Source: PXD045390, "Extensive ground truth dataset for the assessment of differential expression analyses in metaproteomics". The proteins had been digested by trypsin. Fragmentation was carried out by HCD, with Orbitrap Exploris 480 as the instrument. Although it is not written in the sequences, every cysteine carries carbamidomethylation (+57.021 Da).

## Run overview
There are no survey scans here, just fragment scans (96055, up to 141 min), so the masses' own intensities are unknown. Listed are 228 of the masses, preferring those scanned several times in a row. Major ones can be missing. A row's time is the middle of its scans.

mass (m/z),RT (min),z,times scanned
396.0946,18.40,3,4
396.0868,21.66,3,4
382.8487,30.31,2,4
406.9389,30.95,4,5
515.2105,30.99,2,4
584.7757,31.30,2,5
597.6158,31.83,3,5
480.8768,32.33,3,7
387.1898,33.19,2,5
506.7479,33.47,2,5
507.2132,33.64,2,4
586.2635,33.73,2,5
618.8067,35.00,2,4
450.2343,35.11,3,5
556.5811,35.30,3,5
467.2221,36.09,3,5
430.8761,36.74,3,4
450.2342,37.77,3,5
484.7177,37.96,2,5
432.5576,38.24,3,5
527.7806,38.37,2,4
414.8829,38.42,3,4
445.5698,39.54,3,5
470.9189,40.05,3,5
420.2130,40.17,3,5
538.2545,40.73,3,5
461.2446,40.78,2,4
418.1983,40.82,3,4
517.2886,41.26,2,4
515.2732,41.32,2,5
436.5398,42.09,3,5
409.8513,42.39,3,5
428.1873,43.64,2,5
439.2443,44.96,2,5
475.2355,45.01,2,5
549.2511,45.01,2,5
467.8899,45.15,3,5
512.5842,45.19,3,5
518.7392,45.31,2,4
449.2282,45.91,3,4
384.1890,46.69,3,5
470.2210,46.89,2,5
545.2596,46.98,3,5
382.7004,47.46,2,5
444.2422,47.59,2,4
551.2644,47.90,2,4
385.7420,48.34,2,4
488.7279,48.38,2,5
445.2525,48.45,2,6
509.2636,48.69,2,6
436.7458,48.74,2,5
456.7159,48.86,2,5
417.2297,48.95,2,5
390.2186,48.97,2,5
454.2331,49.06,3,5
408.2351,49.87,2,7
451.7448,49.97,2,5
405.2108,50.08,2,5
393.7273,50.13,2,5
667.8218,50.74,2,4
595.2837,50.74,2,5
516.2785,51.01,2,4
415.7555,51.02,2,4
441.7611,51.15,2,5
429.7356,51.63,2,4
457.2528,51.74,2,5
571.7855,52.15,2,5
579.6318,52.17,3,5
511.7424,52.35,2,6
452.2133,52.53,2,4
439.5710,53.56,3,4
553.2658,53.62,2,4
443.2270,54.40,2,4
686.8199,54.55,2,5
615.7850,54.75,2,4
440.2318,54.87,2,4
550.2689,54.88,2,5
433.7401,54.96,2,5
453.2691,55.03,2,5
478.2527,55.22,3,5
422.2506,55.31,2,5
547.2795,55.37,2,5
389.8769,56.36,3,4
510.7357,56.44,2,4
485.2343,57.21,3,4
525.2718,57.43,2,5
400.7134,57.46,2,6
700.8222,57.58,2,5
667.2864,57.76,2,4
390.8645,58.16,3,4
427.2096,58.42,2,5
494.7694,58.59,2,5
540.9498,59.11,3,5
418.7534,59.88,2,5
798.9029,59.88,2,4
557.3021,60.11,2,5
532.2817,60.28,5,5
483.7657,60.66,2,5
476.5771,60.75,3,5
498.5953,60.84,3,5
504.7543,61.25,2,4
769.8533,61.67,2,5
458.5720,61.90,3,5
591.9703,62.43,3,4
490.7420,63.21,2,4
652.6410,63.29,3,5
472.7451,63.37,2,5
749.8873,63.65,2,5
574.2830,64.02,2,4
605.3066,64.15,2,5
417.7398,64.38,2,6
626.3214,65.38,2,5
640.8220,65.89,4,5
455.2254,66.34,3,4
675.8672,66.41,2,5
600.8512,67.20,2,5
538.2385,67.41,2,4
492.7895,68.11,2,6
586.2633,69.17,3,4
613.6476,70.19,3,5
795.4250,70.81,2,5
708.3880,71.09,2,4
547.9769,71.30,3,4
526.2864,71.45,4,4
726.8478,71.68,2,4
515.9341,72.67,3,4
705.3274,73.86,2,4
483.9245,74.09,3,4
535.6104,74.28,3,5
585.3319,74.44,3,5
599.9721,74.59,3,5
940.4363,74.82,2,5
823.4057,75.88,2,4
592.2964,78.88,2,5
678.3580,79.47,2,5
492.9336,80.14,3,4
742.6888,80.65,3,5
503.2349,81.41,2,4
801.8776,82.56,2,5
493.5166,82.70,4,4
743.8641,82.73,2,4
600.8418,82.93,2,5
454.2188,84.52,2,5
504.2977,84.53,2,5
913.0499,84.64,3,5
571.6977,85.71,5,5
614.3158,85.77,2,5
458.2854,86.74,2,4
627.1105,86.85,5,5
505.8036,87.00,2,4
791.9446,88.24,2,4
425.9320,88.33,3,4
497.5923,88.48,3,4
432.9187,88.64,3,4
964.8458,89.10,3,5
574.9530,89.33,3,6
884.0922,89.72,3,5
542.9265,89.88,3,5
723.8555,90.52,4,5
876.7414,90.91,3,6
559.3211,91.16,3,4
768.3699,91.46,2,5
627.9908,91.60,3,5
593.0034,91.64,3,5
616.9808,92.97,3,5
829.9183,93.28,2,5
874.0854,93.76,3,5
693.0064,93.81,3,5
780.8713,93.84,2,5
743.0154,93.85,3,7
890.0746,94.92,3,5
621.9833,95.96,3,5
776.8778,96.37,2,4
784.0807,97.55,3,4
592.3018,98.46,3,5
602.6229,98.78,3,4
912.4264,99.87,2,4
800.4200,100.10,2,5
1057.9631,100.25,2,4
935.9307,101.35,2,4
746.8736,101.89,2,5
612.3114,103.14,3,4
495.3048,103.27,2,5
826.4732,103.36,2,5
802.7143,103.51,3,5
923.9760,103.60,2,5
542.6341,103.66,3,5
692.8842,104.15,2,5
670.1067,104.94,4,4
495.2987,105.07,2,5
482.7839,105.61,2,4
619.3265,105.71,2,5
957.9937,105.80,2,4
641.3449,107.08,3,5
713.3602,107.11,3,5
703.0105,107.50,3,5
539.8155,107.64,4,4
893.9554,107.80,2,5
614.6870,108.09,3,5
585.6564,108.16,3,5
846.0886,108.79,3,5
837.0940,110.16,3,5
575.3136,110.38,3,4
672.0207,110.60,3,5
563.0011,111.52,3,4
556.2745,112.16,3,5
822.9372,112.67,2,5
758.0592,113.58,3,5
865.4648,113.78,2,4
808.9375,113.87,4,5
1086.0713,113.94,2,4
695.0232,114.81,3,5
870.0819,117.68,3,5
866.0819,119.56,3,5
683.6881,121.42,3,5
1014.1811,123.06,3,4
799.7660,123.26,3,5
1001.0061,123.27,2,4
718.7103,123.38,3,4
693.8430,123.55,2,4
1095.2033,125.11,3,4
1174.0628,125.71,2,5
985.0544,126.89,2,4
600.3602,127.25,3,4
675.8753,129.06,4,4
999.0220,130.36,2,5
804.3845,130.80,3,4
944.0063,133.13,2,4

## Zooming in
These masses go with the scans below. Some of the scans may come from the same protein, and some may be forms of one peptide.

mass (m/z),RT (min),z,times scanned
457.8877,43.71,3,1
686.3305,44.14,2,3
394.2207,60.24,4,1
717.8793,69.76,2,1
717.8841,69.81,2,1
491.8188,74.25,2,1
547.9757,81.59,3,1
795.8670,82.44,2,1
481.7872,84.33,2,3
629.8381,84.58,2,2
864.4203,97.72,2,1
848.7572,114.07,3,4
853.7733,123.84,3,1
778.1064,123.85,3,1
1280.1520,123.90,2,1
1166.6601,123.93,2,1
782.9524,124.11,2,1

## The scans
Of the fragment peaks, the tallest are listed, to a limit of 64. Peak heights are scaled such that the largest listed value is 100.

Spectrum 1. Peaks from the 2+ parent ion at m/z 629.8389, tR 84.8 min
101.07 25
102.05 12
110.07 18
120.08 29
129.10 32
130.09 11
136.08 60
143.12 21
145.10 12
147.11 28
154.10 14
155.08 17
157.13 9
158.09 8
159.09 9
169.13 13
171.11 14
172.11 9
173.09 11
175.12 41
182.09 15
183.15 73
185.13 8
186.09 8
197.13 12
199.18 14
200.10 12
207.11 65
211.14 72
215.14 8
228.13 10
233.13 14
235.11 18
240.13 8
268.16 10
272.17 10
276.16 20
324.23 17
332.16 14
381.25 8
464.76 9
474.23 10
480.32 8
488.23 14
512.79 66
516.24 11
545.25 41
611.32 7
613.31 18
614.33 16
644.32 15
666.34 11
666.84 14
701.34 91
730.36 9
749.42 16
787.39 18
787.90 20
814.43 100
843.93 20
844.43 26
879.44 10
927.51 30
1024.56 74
Call: AYPLLGVGPDEK, probability 99%
From: Putative NAD(P)H nitroreductase (RL2526, Q1MGA9, Rhizobium johnstonii)
Annotation: imm. E = 102.05, y1-H2O = 129.10, y1-NH3 = 130.09, imm. Y = 136.08, internal LG-CO = 143.12, y1 = 147.11, internal GP = 155.08, internal LG = 171.11, internal PL-CO = 183.15, a2 = 207.11, internal PL = 211.14, b2 = 235.11, y2 = 276.16, internal PLL = 324.23, b3 = 332.16, internal PLLG = 381.25, internal PLLGV = 480.32, y4 = 488.23, y10 2+ = 512.79, y5 = 545.25, y6 = 644.32, y7 = 701.34, y8 = 814.43, y9 = 927.51, y10 = 1024.56

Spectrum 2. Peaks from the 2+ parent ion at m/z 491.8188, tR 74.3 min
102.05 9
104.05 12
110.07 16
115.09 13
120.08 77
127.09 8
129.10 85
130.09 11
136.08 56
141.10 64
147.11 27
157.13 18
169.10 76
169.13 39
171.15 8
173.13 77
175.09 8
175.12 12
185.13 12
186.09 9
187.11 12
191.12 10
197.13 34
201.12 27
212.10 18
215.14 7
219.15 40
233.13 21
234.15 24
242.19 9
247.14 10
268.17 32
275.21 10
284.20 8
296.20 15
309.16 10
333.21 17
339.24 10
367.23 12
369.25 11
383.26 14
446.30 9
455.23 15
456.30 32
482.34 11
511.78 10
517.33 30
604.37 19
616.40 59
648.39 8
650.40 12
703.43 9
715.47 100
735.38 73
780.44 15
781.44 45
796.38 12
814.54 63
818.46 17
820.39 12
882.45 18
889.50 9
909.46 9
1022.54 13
Call: APVVVAIVSK, probability 99%
From: Putative NAD(P)H nitroreductase (RL2526, Q1MGA9, Rhizobium johnstonii)
Annotation: y1-H2O = 129.10, y1-NH3 = 130.09, a2 = 141.10, y1 = 147.11, b2 = 169.10, y2 = 234.15, b3 = 268.17, internal VAI = 284.20, internal PVV = 296.20, y3 = 333.21, a4 = 339.24, b4 = 367.23, internal VVVA = 369.25, internal VVAI = 383.26, y4 = 446.30, y9 2+ = 456.30, y5 = 517.33, y6 = 616.40, y7 = 715.47, y8 = 814.54
Likely also present: LKAGECHLIPYPNAADVSELKK (5+, m/z 491.46): b2 = 242.19, y2 = 275.21, y5 = 604.37, y6 = 703.43, b7 = 796.38, y7 = 818.46, y8 = 889.50, b8 = 909.46, b9 = 1022.54

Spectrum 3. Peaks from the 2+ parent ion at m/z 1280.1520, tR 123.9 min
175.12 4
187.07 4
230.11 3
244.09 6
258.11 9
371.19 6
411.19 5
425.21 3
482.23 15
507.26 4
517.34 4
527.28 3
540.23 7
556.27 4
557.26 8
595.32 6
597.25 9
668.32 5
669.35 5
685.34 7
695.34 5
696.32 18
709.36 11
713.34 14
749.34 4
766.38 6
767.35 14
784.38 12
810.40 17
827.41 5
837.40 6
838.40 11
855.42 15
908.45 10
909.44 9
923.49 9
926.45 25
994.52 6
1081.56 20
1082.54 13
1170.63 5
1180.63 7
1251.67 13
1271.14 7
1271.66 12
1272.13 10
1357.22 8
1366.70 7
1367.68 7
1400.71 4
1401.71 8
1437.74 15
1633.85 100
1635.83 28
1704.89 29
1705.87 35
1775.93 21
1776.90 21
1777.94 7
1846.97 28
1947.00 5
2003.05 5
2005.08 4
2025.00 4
Call: QELGEGVAAAPVADAVSALTNLGYSR, probability 99%
From: Holliday junction branch migration complex subunit RuvA (ruvA, Q1MC53, Rhizobium johnstonii)
Annotation: y1 = 175.12, internal GE = 187.07, a2 = 230.11, internal GEG = 244.09, b2 = 258.11, b3 = 371.19, b4-NH3 = 411.19, y3 = 425.21, y4 = 482.23, b5-NH3 = 540.23, b5 = 557.26, y5 = 595.32, b6-NH3 = 597.25, b7-H2O = 695.34, b7-NH3 = 696.32, y6 = 709.36, b7 = 713.34, b8-H2O = 766.38, b8-NH3 = 767.35, b8 = 784.38, y7 = 810.40, b9-H2O = 837.40, b9-NH3 = 838.40, b9 = 855.42, b10-H2O = 908.45, b10-NH3 = 909.44, y8 = 923.49, b10 = 926.45, y9 = 994.52, y10 = 1081.56, y11 = 1180.63, y12 = 1251.67, p-H2O 2+ = 1271.14, p-NH3 2+ = 1271.66, y13 = 1366.70, y14 = 1437.74, y16 = 1633.85, y17 = 1704.89, y18 = 1775.93, y19 = 1846.97, b21-H2O = 1947.00, y21 = 2003.05

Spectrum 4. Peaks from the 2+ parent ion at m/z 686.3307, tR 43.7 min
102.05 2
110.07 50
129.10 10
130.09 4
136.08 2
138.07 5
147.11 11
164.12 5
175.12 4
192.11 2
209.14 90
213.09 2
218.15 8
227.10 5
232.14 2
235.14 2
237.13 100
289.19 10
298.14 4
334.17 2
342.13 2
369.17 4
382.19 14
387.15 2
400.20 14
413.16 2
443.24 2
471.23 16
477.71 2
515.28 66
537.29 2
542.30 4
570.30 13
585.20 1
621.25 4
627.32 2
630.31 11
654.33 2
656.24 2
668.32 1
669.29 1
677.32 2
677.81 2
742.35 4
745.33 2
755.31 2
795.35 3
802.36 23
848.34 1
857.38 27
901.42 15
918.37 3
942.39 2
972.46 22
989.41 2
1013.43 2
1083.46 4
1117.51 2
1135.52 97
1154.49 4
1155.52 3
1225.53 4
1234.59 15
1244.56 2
Call: HVYAVGDDPEAAK, probability 99%
From: Sugar permease component of ABC transporter (RL0490, Q1MM19, Rhizobium johnstonii)
Annotation: imm. E = 102.05, imm. H = 110.07, y1-H2O = 129.10, y1-NH3 = 130.09, imm. Y = 136.08, y1 = 147.11, a2 = 209.14, internal DP = 213.09, y2 = 218.15, internal PE = 227.10, b2 = 237.13, y3 = 289.19, internal PEA = 298.14, internal DPE = 342.13, internal PEAA = 369.17, b3-H2O = 382.19, b3 = 400.20, internal DPEA = 413.16, a4 = 443.24, b4 = 471.23, y5 = 515.28, a5 = 542.30, b5 = 570.30, b6 = 627.32, y6 = 630.31, p-H2O 2+ = 677.32, p-NH3 2+ = 677.81, b7 = 742.35, y7 = 745.33, y8 = 802.36, b8 = 857.38, y9 = 901.42, y10 = 972.46, b10 = 1083.46, y11-H2O = 1117.51, y11 = 1135.52, y12 = 1234.59

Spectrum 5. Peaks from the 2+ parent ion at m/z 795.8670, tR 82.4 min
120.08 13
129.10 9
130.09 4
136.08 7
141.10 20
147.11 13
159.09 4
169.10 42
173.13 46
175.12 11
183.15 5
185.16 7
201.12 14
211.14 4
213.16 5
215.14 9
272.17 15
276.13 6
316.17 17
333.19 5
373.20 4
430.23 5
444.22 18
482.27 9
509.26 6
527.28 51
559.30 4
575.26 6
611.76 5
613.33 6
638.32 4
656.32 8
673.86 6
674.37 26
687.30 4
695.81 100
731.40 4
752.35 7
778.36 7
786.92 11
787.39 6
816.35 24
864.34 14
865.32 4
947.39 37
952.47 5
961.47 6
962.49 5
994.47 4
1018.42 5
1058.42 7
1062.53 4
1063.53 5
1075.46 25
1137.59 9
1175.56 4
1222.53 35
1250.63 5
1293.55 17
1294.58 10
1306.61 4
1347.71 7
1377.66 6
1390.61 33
Call: SIPAFQMCEPGPEK, probability 99%
From: Putative NAD(P)H nitroreductase (RL2526, Q1MGA9, Rhizobium johnstonii)
Annotation: imm. F = 120.08, y1-H2O = 129.10, y1-NH3 = 130.09, internal PA-CO = 141.10, y1 = 147.11, internal PA = 169.10, a2 = 173.13, internal IP-CO = 183.15, b2 = 201.12, internal IP = 211.14, internal FQ = 276.13, internal PAF = 316.17, y3 = 373.20, y4 = 430.23, internal PAFQ = 444.22, y5-H2O = 509.26, y5 = 527.28, internal PAFQM = 575.26, y10 2+ = 611.76, y6-H2O = 638.32, y6 = 656.32, y12-NH3 2+ = 687.30, y12 2+ = 695.81, y13 2+ = 752.35, y7 = 816.35, y8 = 947.39, y9-NH3 = 1058.42, y9 = 1075.46, y10 = 1222.53, y11 = 1293.55, y12 = 1390.61

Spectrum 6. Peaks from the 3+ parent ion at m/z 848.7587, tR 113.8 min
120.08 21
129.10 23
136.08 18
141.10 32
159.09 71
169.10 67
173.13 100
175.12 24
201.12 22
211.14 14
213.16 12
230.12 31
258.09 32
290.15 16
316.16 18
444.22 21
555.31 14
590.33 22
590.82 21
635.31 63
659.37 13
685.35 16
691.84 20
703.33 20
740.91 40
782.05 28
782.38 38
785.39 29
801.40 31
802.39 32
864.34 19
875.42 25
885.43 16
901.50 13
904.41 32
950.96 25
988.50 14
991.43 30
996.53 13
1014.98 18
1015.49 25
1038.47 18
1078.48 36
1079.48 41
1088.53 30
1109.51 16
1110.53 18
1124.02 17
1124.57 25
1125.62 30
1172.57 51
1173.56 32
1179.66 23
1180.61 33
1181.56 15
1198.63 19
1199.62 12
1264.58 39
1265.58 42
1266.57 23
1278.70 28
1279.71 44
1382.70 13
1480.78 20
Compared with scan 5, this peptide measures about 953.53 Da heavier. Recurring here: scan 5's b2. Shifted by that mass, divided by the ion's charge: scan 5's y10 2+ to 1088.53 (y18 2+ here), y12 2+ to 1172.57 (y20 2+ here).
Call: SIPAFQMCEPGPEKAEIEEILR, probability 90%
From: Putative NAD(P)H nitroreductase (RL2526, Q1MGA9, Rhizobium johnstonii)
Annotation: imm. F = 120.08, a2 = 173.13, y1 = 175.12, b2 = 201.12, internal PAF = 316.16, y5 = 659.37, y13 2+ = 740.91, y20 3+ = 782.05, y15 2+ = 885.43, y7 = 901.50, y16 2+ = 950.96, y17 2+ = 1014.98, y17 2+ iso1 = 1015.49, y18 2+ = 1088.53, y19 2+ = 1124.02, y20 2+ = 1172.57, y13 = 1480.78

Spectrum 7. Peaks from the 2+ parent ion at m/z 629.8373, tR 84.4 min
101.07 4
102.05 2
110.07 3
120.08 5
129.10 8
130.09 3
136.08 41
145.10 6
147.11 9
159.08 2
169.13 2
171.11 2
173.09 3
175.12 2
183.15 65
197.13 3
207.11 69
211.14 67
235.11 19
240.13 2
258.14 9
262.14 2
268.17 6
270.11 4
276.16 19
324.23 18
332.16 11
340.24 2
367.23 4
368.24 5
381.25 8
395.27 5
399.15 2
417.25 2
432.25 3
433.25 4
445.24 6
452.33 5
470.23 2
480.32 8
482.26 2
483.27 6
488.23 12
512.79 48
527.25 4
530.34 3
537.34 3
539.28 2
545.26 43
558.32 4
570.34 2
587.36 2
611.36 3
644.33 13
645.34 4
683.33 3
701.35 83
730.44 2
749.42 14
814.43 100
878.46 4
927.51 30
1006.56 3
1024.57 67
Same precursor as scan 1 and at about the same time. Recurring here: that scan's y4, y5, y6, y7, y8, y9, y10 and y10 2+.
Call: AYPLLGVGPDEK, probability 99%
From: Putative NAD(P)H nitroreductase (RL2526, Q1MGA9, Rhizobium johnstonii)
Annotation: imm. E = 102.05, y1-H2O = 129.10, y1-NH3 = 130.09, imm. Y = 136.08, y1 = 147.11, internal LG = 171.11, internal PL-CO = 183.15, a2 = 207.11, internal PL = 211.14, b2 = 235.11, y2-H2O = 258.14, internal GPD = 270.11, y2 = 276.16, internal PLL = 324.23, b3 = 332.16, internal PLLG = 381.25, internal GPDE = 399.15, b4 = 445.24, y4-H2O = 470.23, internal PLLGV = 480.32, y4 = 488.23, y10 2+ = 512.79, y5-H2O = 527.25, internal PLLGVG = 537.34, y5 = 545.26, y6 = 644.33, y7-H2O = 683.33, y7 = 701.35, y8 = 814.43, y9 = 927.51, y10-H2O = 1006.56, y10 = 1024.57

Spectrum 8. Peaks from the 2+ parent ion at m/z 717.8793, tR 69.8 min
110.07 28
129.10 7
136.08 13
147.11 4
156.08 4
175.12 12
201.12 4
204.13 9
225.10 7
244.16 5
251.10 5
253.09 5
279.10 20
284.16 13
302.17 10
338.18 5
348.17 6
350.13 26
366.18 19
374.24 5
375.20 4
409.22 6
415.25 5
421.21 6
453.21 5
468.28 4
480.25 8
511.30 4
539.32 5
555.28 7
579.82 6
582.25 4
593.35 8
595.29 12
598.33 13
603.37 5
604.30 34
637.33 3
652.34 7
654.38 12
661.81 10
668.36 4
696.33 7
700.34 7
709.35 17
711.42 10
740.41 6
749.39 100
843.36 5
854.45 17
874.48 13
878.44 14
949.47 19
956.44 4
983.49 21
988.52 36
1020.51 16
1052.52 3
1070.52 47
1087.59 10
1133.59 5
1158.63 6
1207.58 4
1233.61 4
Call: TSILAAEPPPPGER, probability 99%
From: General L-amino acid transport system permease protein AapM (aapM, Q52814, Rhizobium johnstonii)
Annotation: y1 = 175.12, b3-H2O = 284.16, b3 = 302.17, y7 2+ = 375.20, b4 = 415.25, internal EPPP = 421.21, b5-H2O = 468.28, b6-H2O = 539.32, y6 = 652.34, b7-H2O = 668.36, y7 = 749.39, y8 = 878.44, y9 = 949.47, y10 = 1020.51, y11 = 1133.59
Likely also present: LDHSENFLAAYR (2+, m/z 718.35): y2 = 338.18, b3 = 366.18, y3 = 409.22, b4 = 453.21, y4 = 480.25, b5 = 582.25, y6 = 740.41, b7 = 843.36, y7 = 854.45, b8 = 956.44, y8 = 983.49, y9 = 1070.52

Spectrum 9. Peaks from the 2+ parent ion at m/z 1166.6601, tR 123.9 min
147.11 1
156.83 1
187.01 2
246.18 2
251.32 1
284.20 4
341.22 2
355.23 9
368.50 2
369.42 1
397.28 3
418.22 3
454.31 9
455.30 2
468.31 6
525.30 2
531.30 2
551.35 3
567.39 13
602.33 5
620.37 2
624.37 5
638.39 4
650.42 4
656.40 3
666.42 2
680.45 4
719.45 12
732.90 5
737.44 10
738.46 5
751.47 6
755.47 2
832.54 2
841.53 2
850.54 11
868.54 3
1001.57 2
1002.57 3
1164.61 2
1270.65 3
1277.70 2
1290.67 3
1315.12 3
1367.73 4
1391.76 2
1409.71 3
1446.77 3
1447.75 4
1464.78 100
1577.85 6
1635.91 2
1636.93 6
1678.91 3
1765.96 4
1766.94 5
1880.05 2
Call: VALAVLSTLPPGELANAIALQDR, probability 99%
From: Holliday junction branch migration complex subunit RuvA (ruvA, Q1MC53, Rhizobium johnstonii)
Annotation: b3 = 284.20, b4 = 355.23, internal LAVL = 397.28, b5 = 454.31, y4 = 531.30, b6 = 567.39, y5 = 602.33, y14 2+ = 732.90, b8-H2O = 737.44, b8 = 755.47, b9-H2O = 850.54, b9 = 868.54, y12 = 1270.65, y13 = 1367.73, y14-H2O = 1446.77, y14-NH3 = 1447.75, y14 = 1464.78, y15 = 1577.85, y16 = 1678.91, y17 = 1765.96

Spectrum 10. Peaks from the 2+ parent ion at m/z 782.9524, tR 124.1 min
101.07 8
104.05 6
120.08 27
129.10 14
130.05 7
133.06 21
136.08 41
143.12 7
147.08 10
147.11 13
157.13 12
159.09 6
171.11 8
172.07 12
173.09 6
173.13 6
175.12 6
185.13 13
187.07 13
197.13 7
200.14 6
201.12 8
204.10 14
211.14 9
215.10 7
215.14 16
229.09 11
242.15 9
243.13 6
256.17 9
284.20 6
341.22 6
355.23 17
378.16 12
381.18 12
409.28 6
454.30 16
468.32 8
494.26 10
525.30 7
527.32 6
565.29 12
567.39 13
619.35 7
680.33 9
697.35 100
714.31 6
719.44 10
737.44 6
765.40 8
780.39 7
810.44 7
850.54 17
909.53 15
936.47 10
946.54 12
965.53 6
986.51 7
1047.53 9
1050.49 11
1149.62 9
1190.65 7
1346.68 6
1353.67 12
Against scan 9, this peptide measures about 767.42 Da lighter. The peaks in common include scan 9's b3, b4, b5 and b6. Moved by the same mass: that scan's y14 to 697.35 (y7 here), y15 to 810.44 (y8 here).
Call: VALAVLSTLPPGELAN, probability 99%
From: Holliday junction branch migration complex subunit RuvA (ruvA, Q1MC53, Rhizobium johnstonii)
Annotation: y1 = 133.06, a2 = 143.12, b2 = 171.11, y2-NH3 = 187.07, y2 = 204.10, internal ALA = 256.17, b3 = 284.20, b4 = 355.23, internal PPGE = 381.18, b5 = 454.30, internal PPGEL = 494.26, b6 = 567.39, y7-NH3 = 680.33, y7 = 697.35, b8-H2O = 737.44, y8 = 810.44, b9-H2O = 850.54

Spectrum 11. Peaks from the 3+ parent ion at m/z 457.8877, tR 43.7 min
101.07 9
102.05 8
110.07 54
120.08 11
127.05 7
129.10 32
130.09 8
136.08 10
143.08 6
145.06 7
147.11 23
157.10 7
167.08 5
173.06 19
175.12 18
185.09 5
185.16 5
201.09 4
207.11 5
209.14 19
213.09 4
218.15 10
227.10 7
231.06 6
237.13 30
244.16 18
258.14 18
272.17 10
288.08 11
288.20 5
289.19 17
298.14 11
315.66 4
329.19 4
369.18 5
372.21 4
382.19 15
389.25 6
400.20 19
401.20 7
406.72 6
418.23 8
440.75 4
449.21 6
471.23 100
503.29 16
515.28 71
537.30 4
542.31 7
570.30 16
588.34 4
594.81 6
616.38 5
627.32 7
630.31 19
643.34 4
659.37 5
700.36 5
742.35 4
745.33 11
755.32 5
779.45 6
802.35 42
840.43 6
The same neutral mass as scan 4, at another charge and at about the same time. Shared peaks include scan 4's b7, y1, y2, y3, y5, y6, y7 and y8.
Call: HVYAVGDDPEAAK, probability 99%
From: Sugar permease component of ABC transporter (RL0490, Q1MM19, Rhizobium johnstonii)
Annotation: imm. E = 102.05, imm. H = 110.07, y1-H2O = 129.10, y1-NH3 = 130.09, imm. Y = 136.08, internal AA = 143.08, internal GD-CO = 145.06, y1 = 147.11, internal VG = 157.10, internal GD = 173.06, internal DP-CO = 185.09, internal EA = 201.09, a2 = 209.14, internal DP = 213.09, y2 = 218.15, internal PE = 227.10, internal DD = 231.06, b2 = 237.13, y5 2+ = 258.14, internal GDD = 288.08, y3 = 289.19, internal PEA = 298.14, y6 2+ = 315.66, internal PEAA = 369.18, b3-H2O = 382.19, b3 = 400.20, y4-NH3 = 401.20, y4 = 418.23, b4 = 471.23, y5 = 515.28, a5 = 542.31, b5 = 570.30, b6 = 627.32, y6 = 630.31, b7 = 742.35, y7 = 745.33, y8 = 802.35

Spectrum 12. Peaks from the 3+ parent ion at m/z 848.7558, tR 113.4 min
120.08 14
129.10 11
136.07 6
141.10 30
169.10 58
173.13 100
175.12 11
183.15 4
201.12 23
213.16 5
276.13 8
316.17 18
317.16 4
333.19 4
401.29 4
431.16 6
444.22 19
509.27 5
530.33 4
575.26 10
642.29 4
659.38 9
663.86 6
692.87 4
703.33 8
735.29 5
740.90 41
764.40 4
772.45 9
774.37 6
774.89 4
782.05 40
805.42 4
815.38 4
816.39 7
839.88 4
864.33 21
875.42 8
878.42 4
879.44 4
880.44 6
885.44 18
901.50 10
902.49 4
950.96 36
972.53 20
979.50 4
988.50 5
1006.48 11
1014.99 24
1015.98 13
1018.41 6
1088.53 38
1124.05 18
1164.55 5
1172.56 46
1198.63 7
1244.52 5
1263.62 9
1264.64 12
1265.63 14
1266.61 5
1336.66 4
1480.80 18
The same precursor as scan 6 and at about the same time. The peaks in common include that scan's y13 2+, y15 2+, y16 2+, y17 2+, y18 2+, y19 2+, y20 2+ and y20 3+.
Call: SIPAFQMCEPGPEKAEIEEILR, probability 99%
From: Putative NAD(P)H nitroreductase (RL2526, Q1MGA9, Rhizobium johnstonii)
Annotation: imm. F = 120.08, internal PA-CO = 141.10, internal PA = 169.10, a2 = 173.13, y1 = 175.12, b2 = 201.12, internal FQ = 276.13, internal PAF = 316.17, y3 = 401.29, internal PAFQ = 444.22, y4 = 530.33, internal PAFQM = 575.26, y5 = 659.38, y11 2+ = 663.86, internal PAFQMC = 735.29, y13 2+ = 740.90, y6 = 772.45, y20 3+ = 782.05, y14 2+ = 805.42, y15 2+ = 885.44, y7 = 901.50, y16 2+ = 950.96, y8 = 972.53, y17-NH3 2+ = 1006.48, y17 2+ = 1014.99, y18 2+ = 1088.53, y19 2+ = 1124.05, y20 2+ = 1172.56, y13 = 1480.80

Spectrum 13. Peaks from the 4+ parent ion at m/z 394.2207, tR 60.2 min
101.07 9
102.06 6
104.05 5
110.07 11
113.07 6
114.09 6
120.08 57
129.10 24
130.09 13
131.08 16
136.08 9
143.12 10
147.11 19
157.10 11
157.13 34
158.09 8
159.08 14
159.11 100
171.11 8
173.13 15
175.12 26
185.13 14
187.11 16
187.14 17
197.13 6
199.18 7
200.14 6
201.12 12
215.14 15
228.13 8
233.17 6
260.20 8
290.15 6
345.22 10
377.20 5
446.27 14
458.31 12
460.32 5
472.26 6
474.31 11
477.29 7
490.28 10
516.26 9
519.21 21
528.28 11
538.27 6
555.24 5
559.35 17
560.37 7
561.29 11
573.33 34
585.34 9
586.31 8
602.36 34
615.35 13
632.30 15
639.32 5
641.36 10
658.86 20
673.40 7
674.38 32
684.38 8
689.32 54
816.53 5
Call: SVASFEHEKVSLIK, probability 99%
From: Sugar permease component of ABC transporter (RL0490, Q1MM19, Rhizobium johnstonii)
Annotation: imm. E = 102.06, imm. H = 110.07, imm. F = 120.08, y1-H2O = 129.10, y1-NH3 = 130.09, y1 = 147.11, a2 = 159.11, b2 = 187.11, y3 2+ = 187.14, y2 = 260.20, y4 = 460.32, y8 2+ = 477.29, y10 2+ = 615.35, y11 2+ = 658.86, y7 = 816.53

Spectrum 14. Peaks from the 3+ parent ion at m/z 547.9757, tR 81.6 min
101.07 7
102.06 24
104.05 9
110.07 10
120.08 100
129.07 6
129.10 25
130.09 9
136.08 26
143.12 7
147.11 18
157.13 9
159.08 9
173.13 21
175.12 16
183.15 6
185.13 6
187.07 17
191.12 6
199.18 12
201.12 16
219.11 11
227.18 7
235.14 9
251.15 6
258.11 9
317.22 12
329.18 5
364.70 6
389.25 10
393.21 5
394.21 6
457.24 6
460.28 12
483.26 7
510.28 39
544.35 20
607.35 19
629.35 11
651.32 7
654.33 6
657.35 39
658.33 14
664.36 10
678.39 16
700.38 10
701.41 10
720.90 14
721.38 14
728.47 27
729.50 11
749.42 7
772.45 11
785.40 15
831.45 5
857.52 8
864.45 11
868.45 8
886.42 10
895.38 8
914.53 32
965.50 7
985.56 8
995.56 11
Call: NRAPAFAGEAINIGLK, probability 99%
From: Holliday junction branch migration complex subunit RuvA (ruvA, Q1MC53, Rhizobium johnstonii)
Annotation: imm. E = 102.06, imm. F = 120.08, y1-H2O = 129.10, y1-NH3 = 130.09, y1 = 147.11, internal AGE = 258.11, y3 = 317.22, b6 2+ = 329.18, b7 2+ = 364.70, b8 2+ = 393.21, b5 = 510.28, y5 = 544.35, a6 = 629.35, b6 = 657.35, y7 = 728.47, b8 = 785.40, y8 = 857.52, y9 = 914.53
Likely also present: M(ox)VKEFEDAAFALEK (3+, m/z 548.60): y4 = 460.28, y5 = 607.35, b5 = 651.32, y7 = 749.42, y8 = 864.45

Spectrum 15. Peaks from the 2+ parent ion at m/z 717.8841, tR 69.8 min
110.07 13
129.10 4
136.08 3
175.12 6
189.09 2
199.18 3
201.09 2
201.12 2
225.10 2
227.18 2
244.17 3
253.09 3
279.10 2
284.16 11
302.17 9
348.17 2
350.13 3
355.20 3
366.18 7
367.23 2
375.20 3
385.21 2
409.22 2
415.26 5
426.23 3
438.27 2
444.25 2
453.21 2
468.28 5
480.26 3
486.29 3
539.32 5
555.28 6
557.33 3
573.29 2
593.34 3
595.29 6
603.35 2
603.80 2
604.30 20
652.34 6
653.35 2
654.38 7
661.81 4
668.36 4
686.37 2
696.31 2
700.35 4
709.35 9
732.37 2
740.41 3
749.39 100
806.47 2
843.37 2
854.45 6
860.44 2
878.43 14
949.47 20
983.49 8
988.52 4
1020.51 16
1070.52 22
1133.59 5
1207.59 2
The same precursor as scan 8 and at about the same time. Recurring here: scan 8's y1, y6, y7, y7 2+, y8, y9, y10 and y11.
Call: TSILAAEPPPPGER, probability 99%
From: General L-amino acid transport system permease protein AapM (aapM, Q52814, Rhizobium johnstonii)
Annotation: y1 = 175.12, b2 = 189.09, internal IL-CO = 199.18, internal AE = 201.09, internal SI = 201.12, internal IL = 227.18, b3-H2O = 284.16, b3 = 302.17, y7 2+ = 375.20, internal LAAE = 385.21, b4 = 415.26, b5-H2O = 468.28, b5 = 486.29, b6-H2O = 539.32, b6 = 557.33, y6 = 652.34, b7-H2O = 668.36, b7 = 686.37, y7-NH3 = 732.37, y7 = 749.39, y8 = 878.43, y9 = 949.47, y10 = 1020.51, y11 = 1133.59
Likely also present: LDHSENFLAAYR (2+, m/z 718.35): b3 = 366.18, y3 = 409.22, b4 = 453.21, y4 = 480.26, y6 = 740.41, y7 = 854.45, y8 = 983.49, y9 = 1070.52, y10 = 1207.59

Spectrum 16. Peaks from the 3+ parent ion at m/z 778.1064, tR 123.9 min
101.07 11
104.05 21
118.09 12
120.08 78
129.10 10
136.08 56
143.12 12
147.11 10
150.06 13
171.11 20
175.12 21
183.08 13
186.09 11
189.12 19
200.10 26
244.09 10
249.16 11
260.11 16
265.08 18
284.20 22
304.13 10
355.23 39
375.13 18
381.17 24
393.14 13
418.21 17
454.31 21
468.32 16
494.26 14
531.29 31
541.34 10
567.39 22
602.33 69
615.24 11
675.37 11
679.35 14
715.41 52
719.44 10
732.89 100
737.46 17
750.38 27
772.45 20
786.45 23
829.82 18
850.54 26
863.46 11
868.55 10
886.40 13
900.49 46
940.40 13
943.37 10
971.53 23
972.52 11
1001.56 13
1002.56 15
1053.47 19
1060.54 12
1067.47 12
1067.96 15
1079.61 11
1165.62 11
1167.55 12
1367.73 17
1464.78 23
The same neutral mass as scan 9, in a different charge state and at about the same time. Recurring here: scan 9's b4, b6, b9, y4, y5, y13, y14 and y14 2+.
Call: VALAVLSTLPPGELANAIALQDR, probability 90%
From: Holliday junction branch migration complex subunit RuvA (ruvA, Q1MC53, Rhizobium johnstonii)
Annotation: imm. Q = 101.07, a2 = 143.12, b2 = 171.11, y1 = 175.12, internal AN = 186.09, internal QD = 244.09, b3 = 284.20, b4 = 355.23, internal PPGE = 381.17, internal PPGEL = 494.26, y4 = 531.29, b6 = 567.39, y5 = 602.33, y6 = 715.41, y14 2+ = 732.89, b8-H2O = 737.46, y7 = 786.45, b9-H2O = 850.54, b9 = 868.55, y8 = 900.49, y9 = 971.53, y13 = 1367.73, y14 = 1464.78

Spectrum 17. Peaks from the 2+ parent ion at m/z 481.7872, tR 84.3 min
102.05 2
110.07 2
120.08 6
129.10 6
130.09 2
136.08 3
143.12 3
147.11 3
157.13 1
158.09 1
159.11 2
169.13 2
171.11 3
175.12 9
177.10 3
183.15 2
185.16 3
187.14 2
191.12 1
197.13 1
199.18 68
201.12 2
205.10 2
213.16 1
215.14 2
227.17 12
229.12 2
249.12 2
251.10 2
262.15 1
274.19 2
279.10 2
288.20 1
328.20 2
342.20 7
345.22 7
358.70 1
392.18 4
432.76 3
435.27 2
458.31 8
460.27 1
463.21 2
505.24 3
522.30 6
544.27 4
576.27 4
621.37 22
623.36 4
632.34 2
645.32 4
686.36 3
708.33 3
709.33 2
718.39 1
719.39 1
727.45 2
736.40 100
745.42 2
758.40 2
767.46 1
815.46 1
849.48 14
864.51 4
Call: LIDYLAVR, probability 99%
From: Putative NAD(P)H nitroreductase (RL2526, Q1MGA9, Rhizobium johnstonii)
Annotation: imm. Y = 136.08, internal AV-CO = 143.12, y1-NH3 = 158.09, internal AV = 171.11, y1 = 175.12, a2 = 199.18, internal ID-CO = 201.12, b2 = 227.17, internal ID = 229.12, internal DY-CO = 251.10, y2 = 274.19, internal DY = 279.10, y3-NH3 = 328.20, b3 = 342.20, y3 = 345.22, internal IDY = 392.18, y4 = 458.31, y5 = 621.37, y6-H2O = 718.39, y6 = 736.40, y7 = 849.48

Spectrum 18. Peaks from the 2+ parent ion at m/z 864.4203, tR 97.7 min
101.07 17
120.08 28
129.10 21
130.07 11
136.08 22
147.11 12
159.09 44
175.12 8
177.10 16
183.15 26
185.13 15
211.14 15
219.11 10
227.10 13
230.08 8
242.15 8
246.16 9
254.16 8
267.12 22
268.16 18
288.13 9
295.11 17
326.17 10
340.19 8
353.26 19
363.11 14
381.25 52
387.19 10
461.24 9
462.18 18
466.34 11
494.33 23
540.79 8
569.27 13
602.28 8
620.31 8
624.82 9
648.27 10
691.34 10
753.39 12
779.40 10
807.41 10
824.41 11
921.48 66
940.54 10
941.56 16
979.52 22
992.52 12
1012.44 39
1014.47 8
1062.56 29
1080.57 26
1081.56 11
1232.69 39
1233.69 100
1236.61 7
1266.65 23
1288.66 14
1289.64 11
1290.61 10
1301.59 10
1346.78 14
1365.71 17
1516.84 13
Call: PRPELADTVTWVGGDD, probability 85%
From: Putative NAD(P)H nitroreductase (RL2526, Q1MGA9, Rhizobium johnstonii)
Annotation: imm. W = 159.09, internal GGD = 230.08, b2 = 254.16, internal PEL = 340.19, y4 = 363.11, y5 = 462.18, b10 2+ = 540.79, b11-H2O 2+ = 624.82, y6 = 648.27, b7 = 779.40, b9 = 979.52, b10-H2O = 1062.56, b10 = 1080.57, b11 = 1266.65, b12 = 1365.71

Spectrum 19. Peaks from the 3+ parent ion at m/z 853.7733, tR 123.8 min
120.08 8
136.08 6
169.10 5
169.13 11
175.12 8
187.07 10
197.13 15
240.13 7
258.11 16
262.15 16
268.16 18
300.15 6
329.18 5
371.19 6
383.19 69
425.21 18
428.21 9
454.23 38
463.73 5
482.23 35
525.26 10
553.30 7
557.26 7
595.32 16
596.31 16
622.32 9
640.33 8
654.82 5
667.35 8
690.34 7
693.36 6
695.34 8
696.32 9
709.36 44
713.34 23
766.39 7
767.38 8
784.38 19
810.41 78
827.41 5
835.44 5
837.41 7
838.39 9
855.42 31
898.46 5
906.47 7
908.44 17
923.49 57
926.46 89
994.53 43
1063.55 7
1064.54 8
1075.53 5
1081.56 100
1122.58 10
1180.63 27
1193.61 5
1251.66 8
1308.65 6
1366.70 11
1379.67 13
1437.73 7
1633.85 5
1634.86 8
The same neutral mass as scan 3, at another charge and at about the same time. Shared peaks include that scan's y8, y9, y10, y11, y12, y13, y14 and y16.
Call: QELGEGVAAAPVADAVSALTNLGYSR, probability 99%
From: Holliday junction branch migration complex subunit RuvA (ruvA, Q1MC53, Rhizobium johnstonii)
Annotation: imm. Y = 136.08, internal AP = 169.10, internal PV-CO = 169.13, y1 = 175.12, internal GE = 187.07, internal PV = 197.13, internal AAP = 240.13, b2 = 258.11, y2 = 262.15, internal APV = 268.16, internal ELG = 300.15, internal LTN = 329.18, b3 = 371.19, internal PVAD = 383.19, y3 = 425.21, b4 = 428.21, internal PVADA = 454.23, y4 = 482.23, internal PVADAV = 553.30, b5 = 557.26, y5 = 595.32, b7-NH3 = 696.32, y6 = 709.36, b7 = 713.34, b8 = 784.38, y7 = 810.41, b9-H2O = 837.41, b9-NH3 = 838.39, b9 = 855.42, a10 = 898.46, y8-NH3 = 906.47, b10-H2O = 908.44, y8 = 923.49, b10 = 926.46, y9 = 994.53, y10-H2O = 1063.55, y10-NH3 = 1064.54, y10 = 1081.56, b12 = 1122.58, y11 = 1180.63, b13 = 1193.61, y12 = 1251.66, b14 = 1308.65, y13 = 1366.70, b15 = 1379.67, y14 = 1437.73, y16 = 1633.85, y16 iso1 = 1634.86

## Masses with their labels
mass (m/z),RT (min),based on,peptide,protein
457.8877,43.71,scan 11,HVYAVGDDPEAAK,Sugar permease component of ABC transporter (Q1MM19)
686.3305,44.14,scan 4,HVYAVGDDPEAAK,Sugar permease component of ABC transporter (Q1MM19)
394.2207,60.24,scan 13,SVASFEHEKVSLIK,Sugar permease component of ABC transporter (Q1MM19)
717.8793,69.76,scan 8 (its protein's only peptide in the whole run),TSILAAEPPPPGER,aapM (rests on one peptide)
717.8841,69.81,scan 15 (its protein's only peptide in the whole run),TSILAAEPPPPGER,aapM (rests on one peptide)
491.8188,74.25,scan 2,APVVVAIVSK,Putative NAD(P)H nitroreductase (Q1MGA9)
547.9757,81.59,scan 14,NRAPAFAGEAINIGLK,ruvA
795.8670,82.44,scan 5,SIPAFQMCEPGPEK,Putative NAD(P)H nitroreductase (Q1MGA9)
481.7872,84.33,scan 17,LIDYLAVR,Putative NAD(P)H nitroreductase (Q1MGA9)
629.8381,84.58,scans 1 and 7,AYPLLGVGPDEK,Putative NAD(P)H nitroreductase (Q1MGA9)
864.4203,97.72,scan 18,PRPELADTVTWVGGDD,Putative NAD(P)H nitroreductase (Q1MGA9)
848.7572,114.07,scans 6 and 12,SIPAFQMCEPGPEKAEIEEILR,Putative NAD(P)H nitroreductase (Q1MGA9)
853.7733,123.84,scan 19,QELGEGVAAAPVADAVSALTNLGYSR,ruvA
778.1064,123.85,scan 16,VALAVLSTLPPGELANAIALQDR,ruvA
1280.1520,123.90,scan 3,QELGEGVAAAPVADAVSALTNLGYSR,ruvA
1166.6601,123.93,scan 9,VALAVLSTLPPGELANAIALQDR,ruvA
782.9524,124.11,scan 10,VALAVLSTLPPGELAN,ruvA

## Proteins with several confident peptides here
- Scans 1, 2, 5, 6, 7, 12, 17 and 18: 6 peptides of Putative NAD(P)H nitroreductase (RL2526, Q1MGA9, Rhizobium johnstonii). These scans cover residues 7-14, 16-37, 94-103, 150-161 and 179-194 of its 194 residues.
- Scans 3, 9, 10, 14, 16 and 19: 4 peptides of Holliday junction branch migration complex subunit RuvA (ruvA, Q1MC53, Rhizobium johnstonii). These scans cover residues 85-107 and 130-171 of its 204 residues.
- Scans 4, 11 and 13: 2 peptides of Sugar permease component of ABC transporter (RL0490, Q1MM19, Rhizobium johnstonii). These scans cover residues 58-71 and 267-279 of its 395 residues.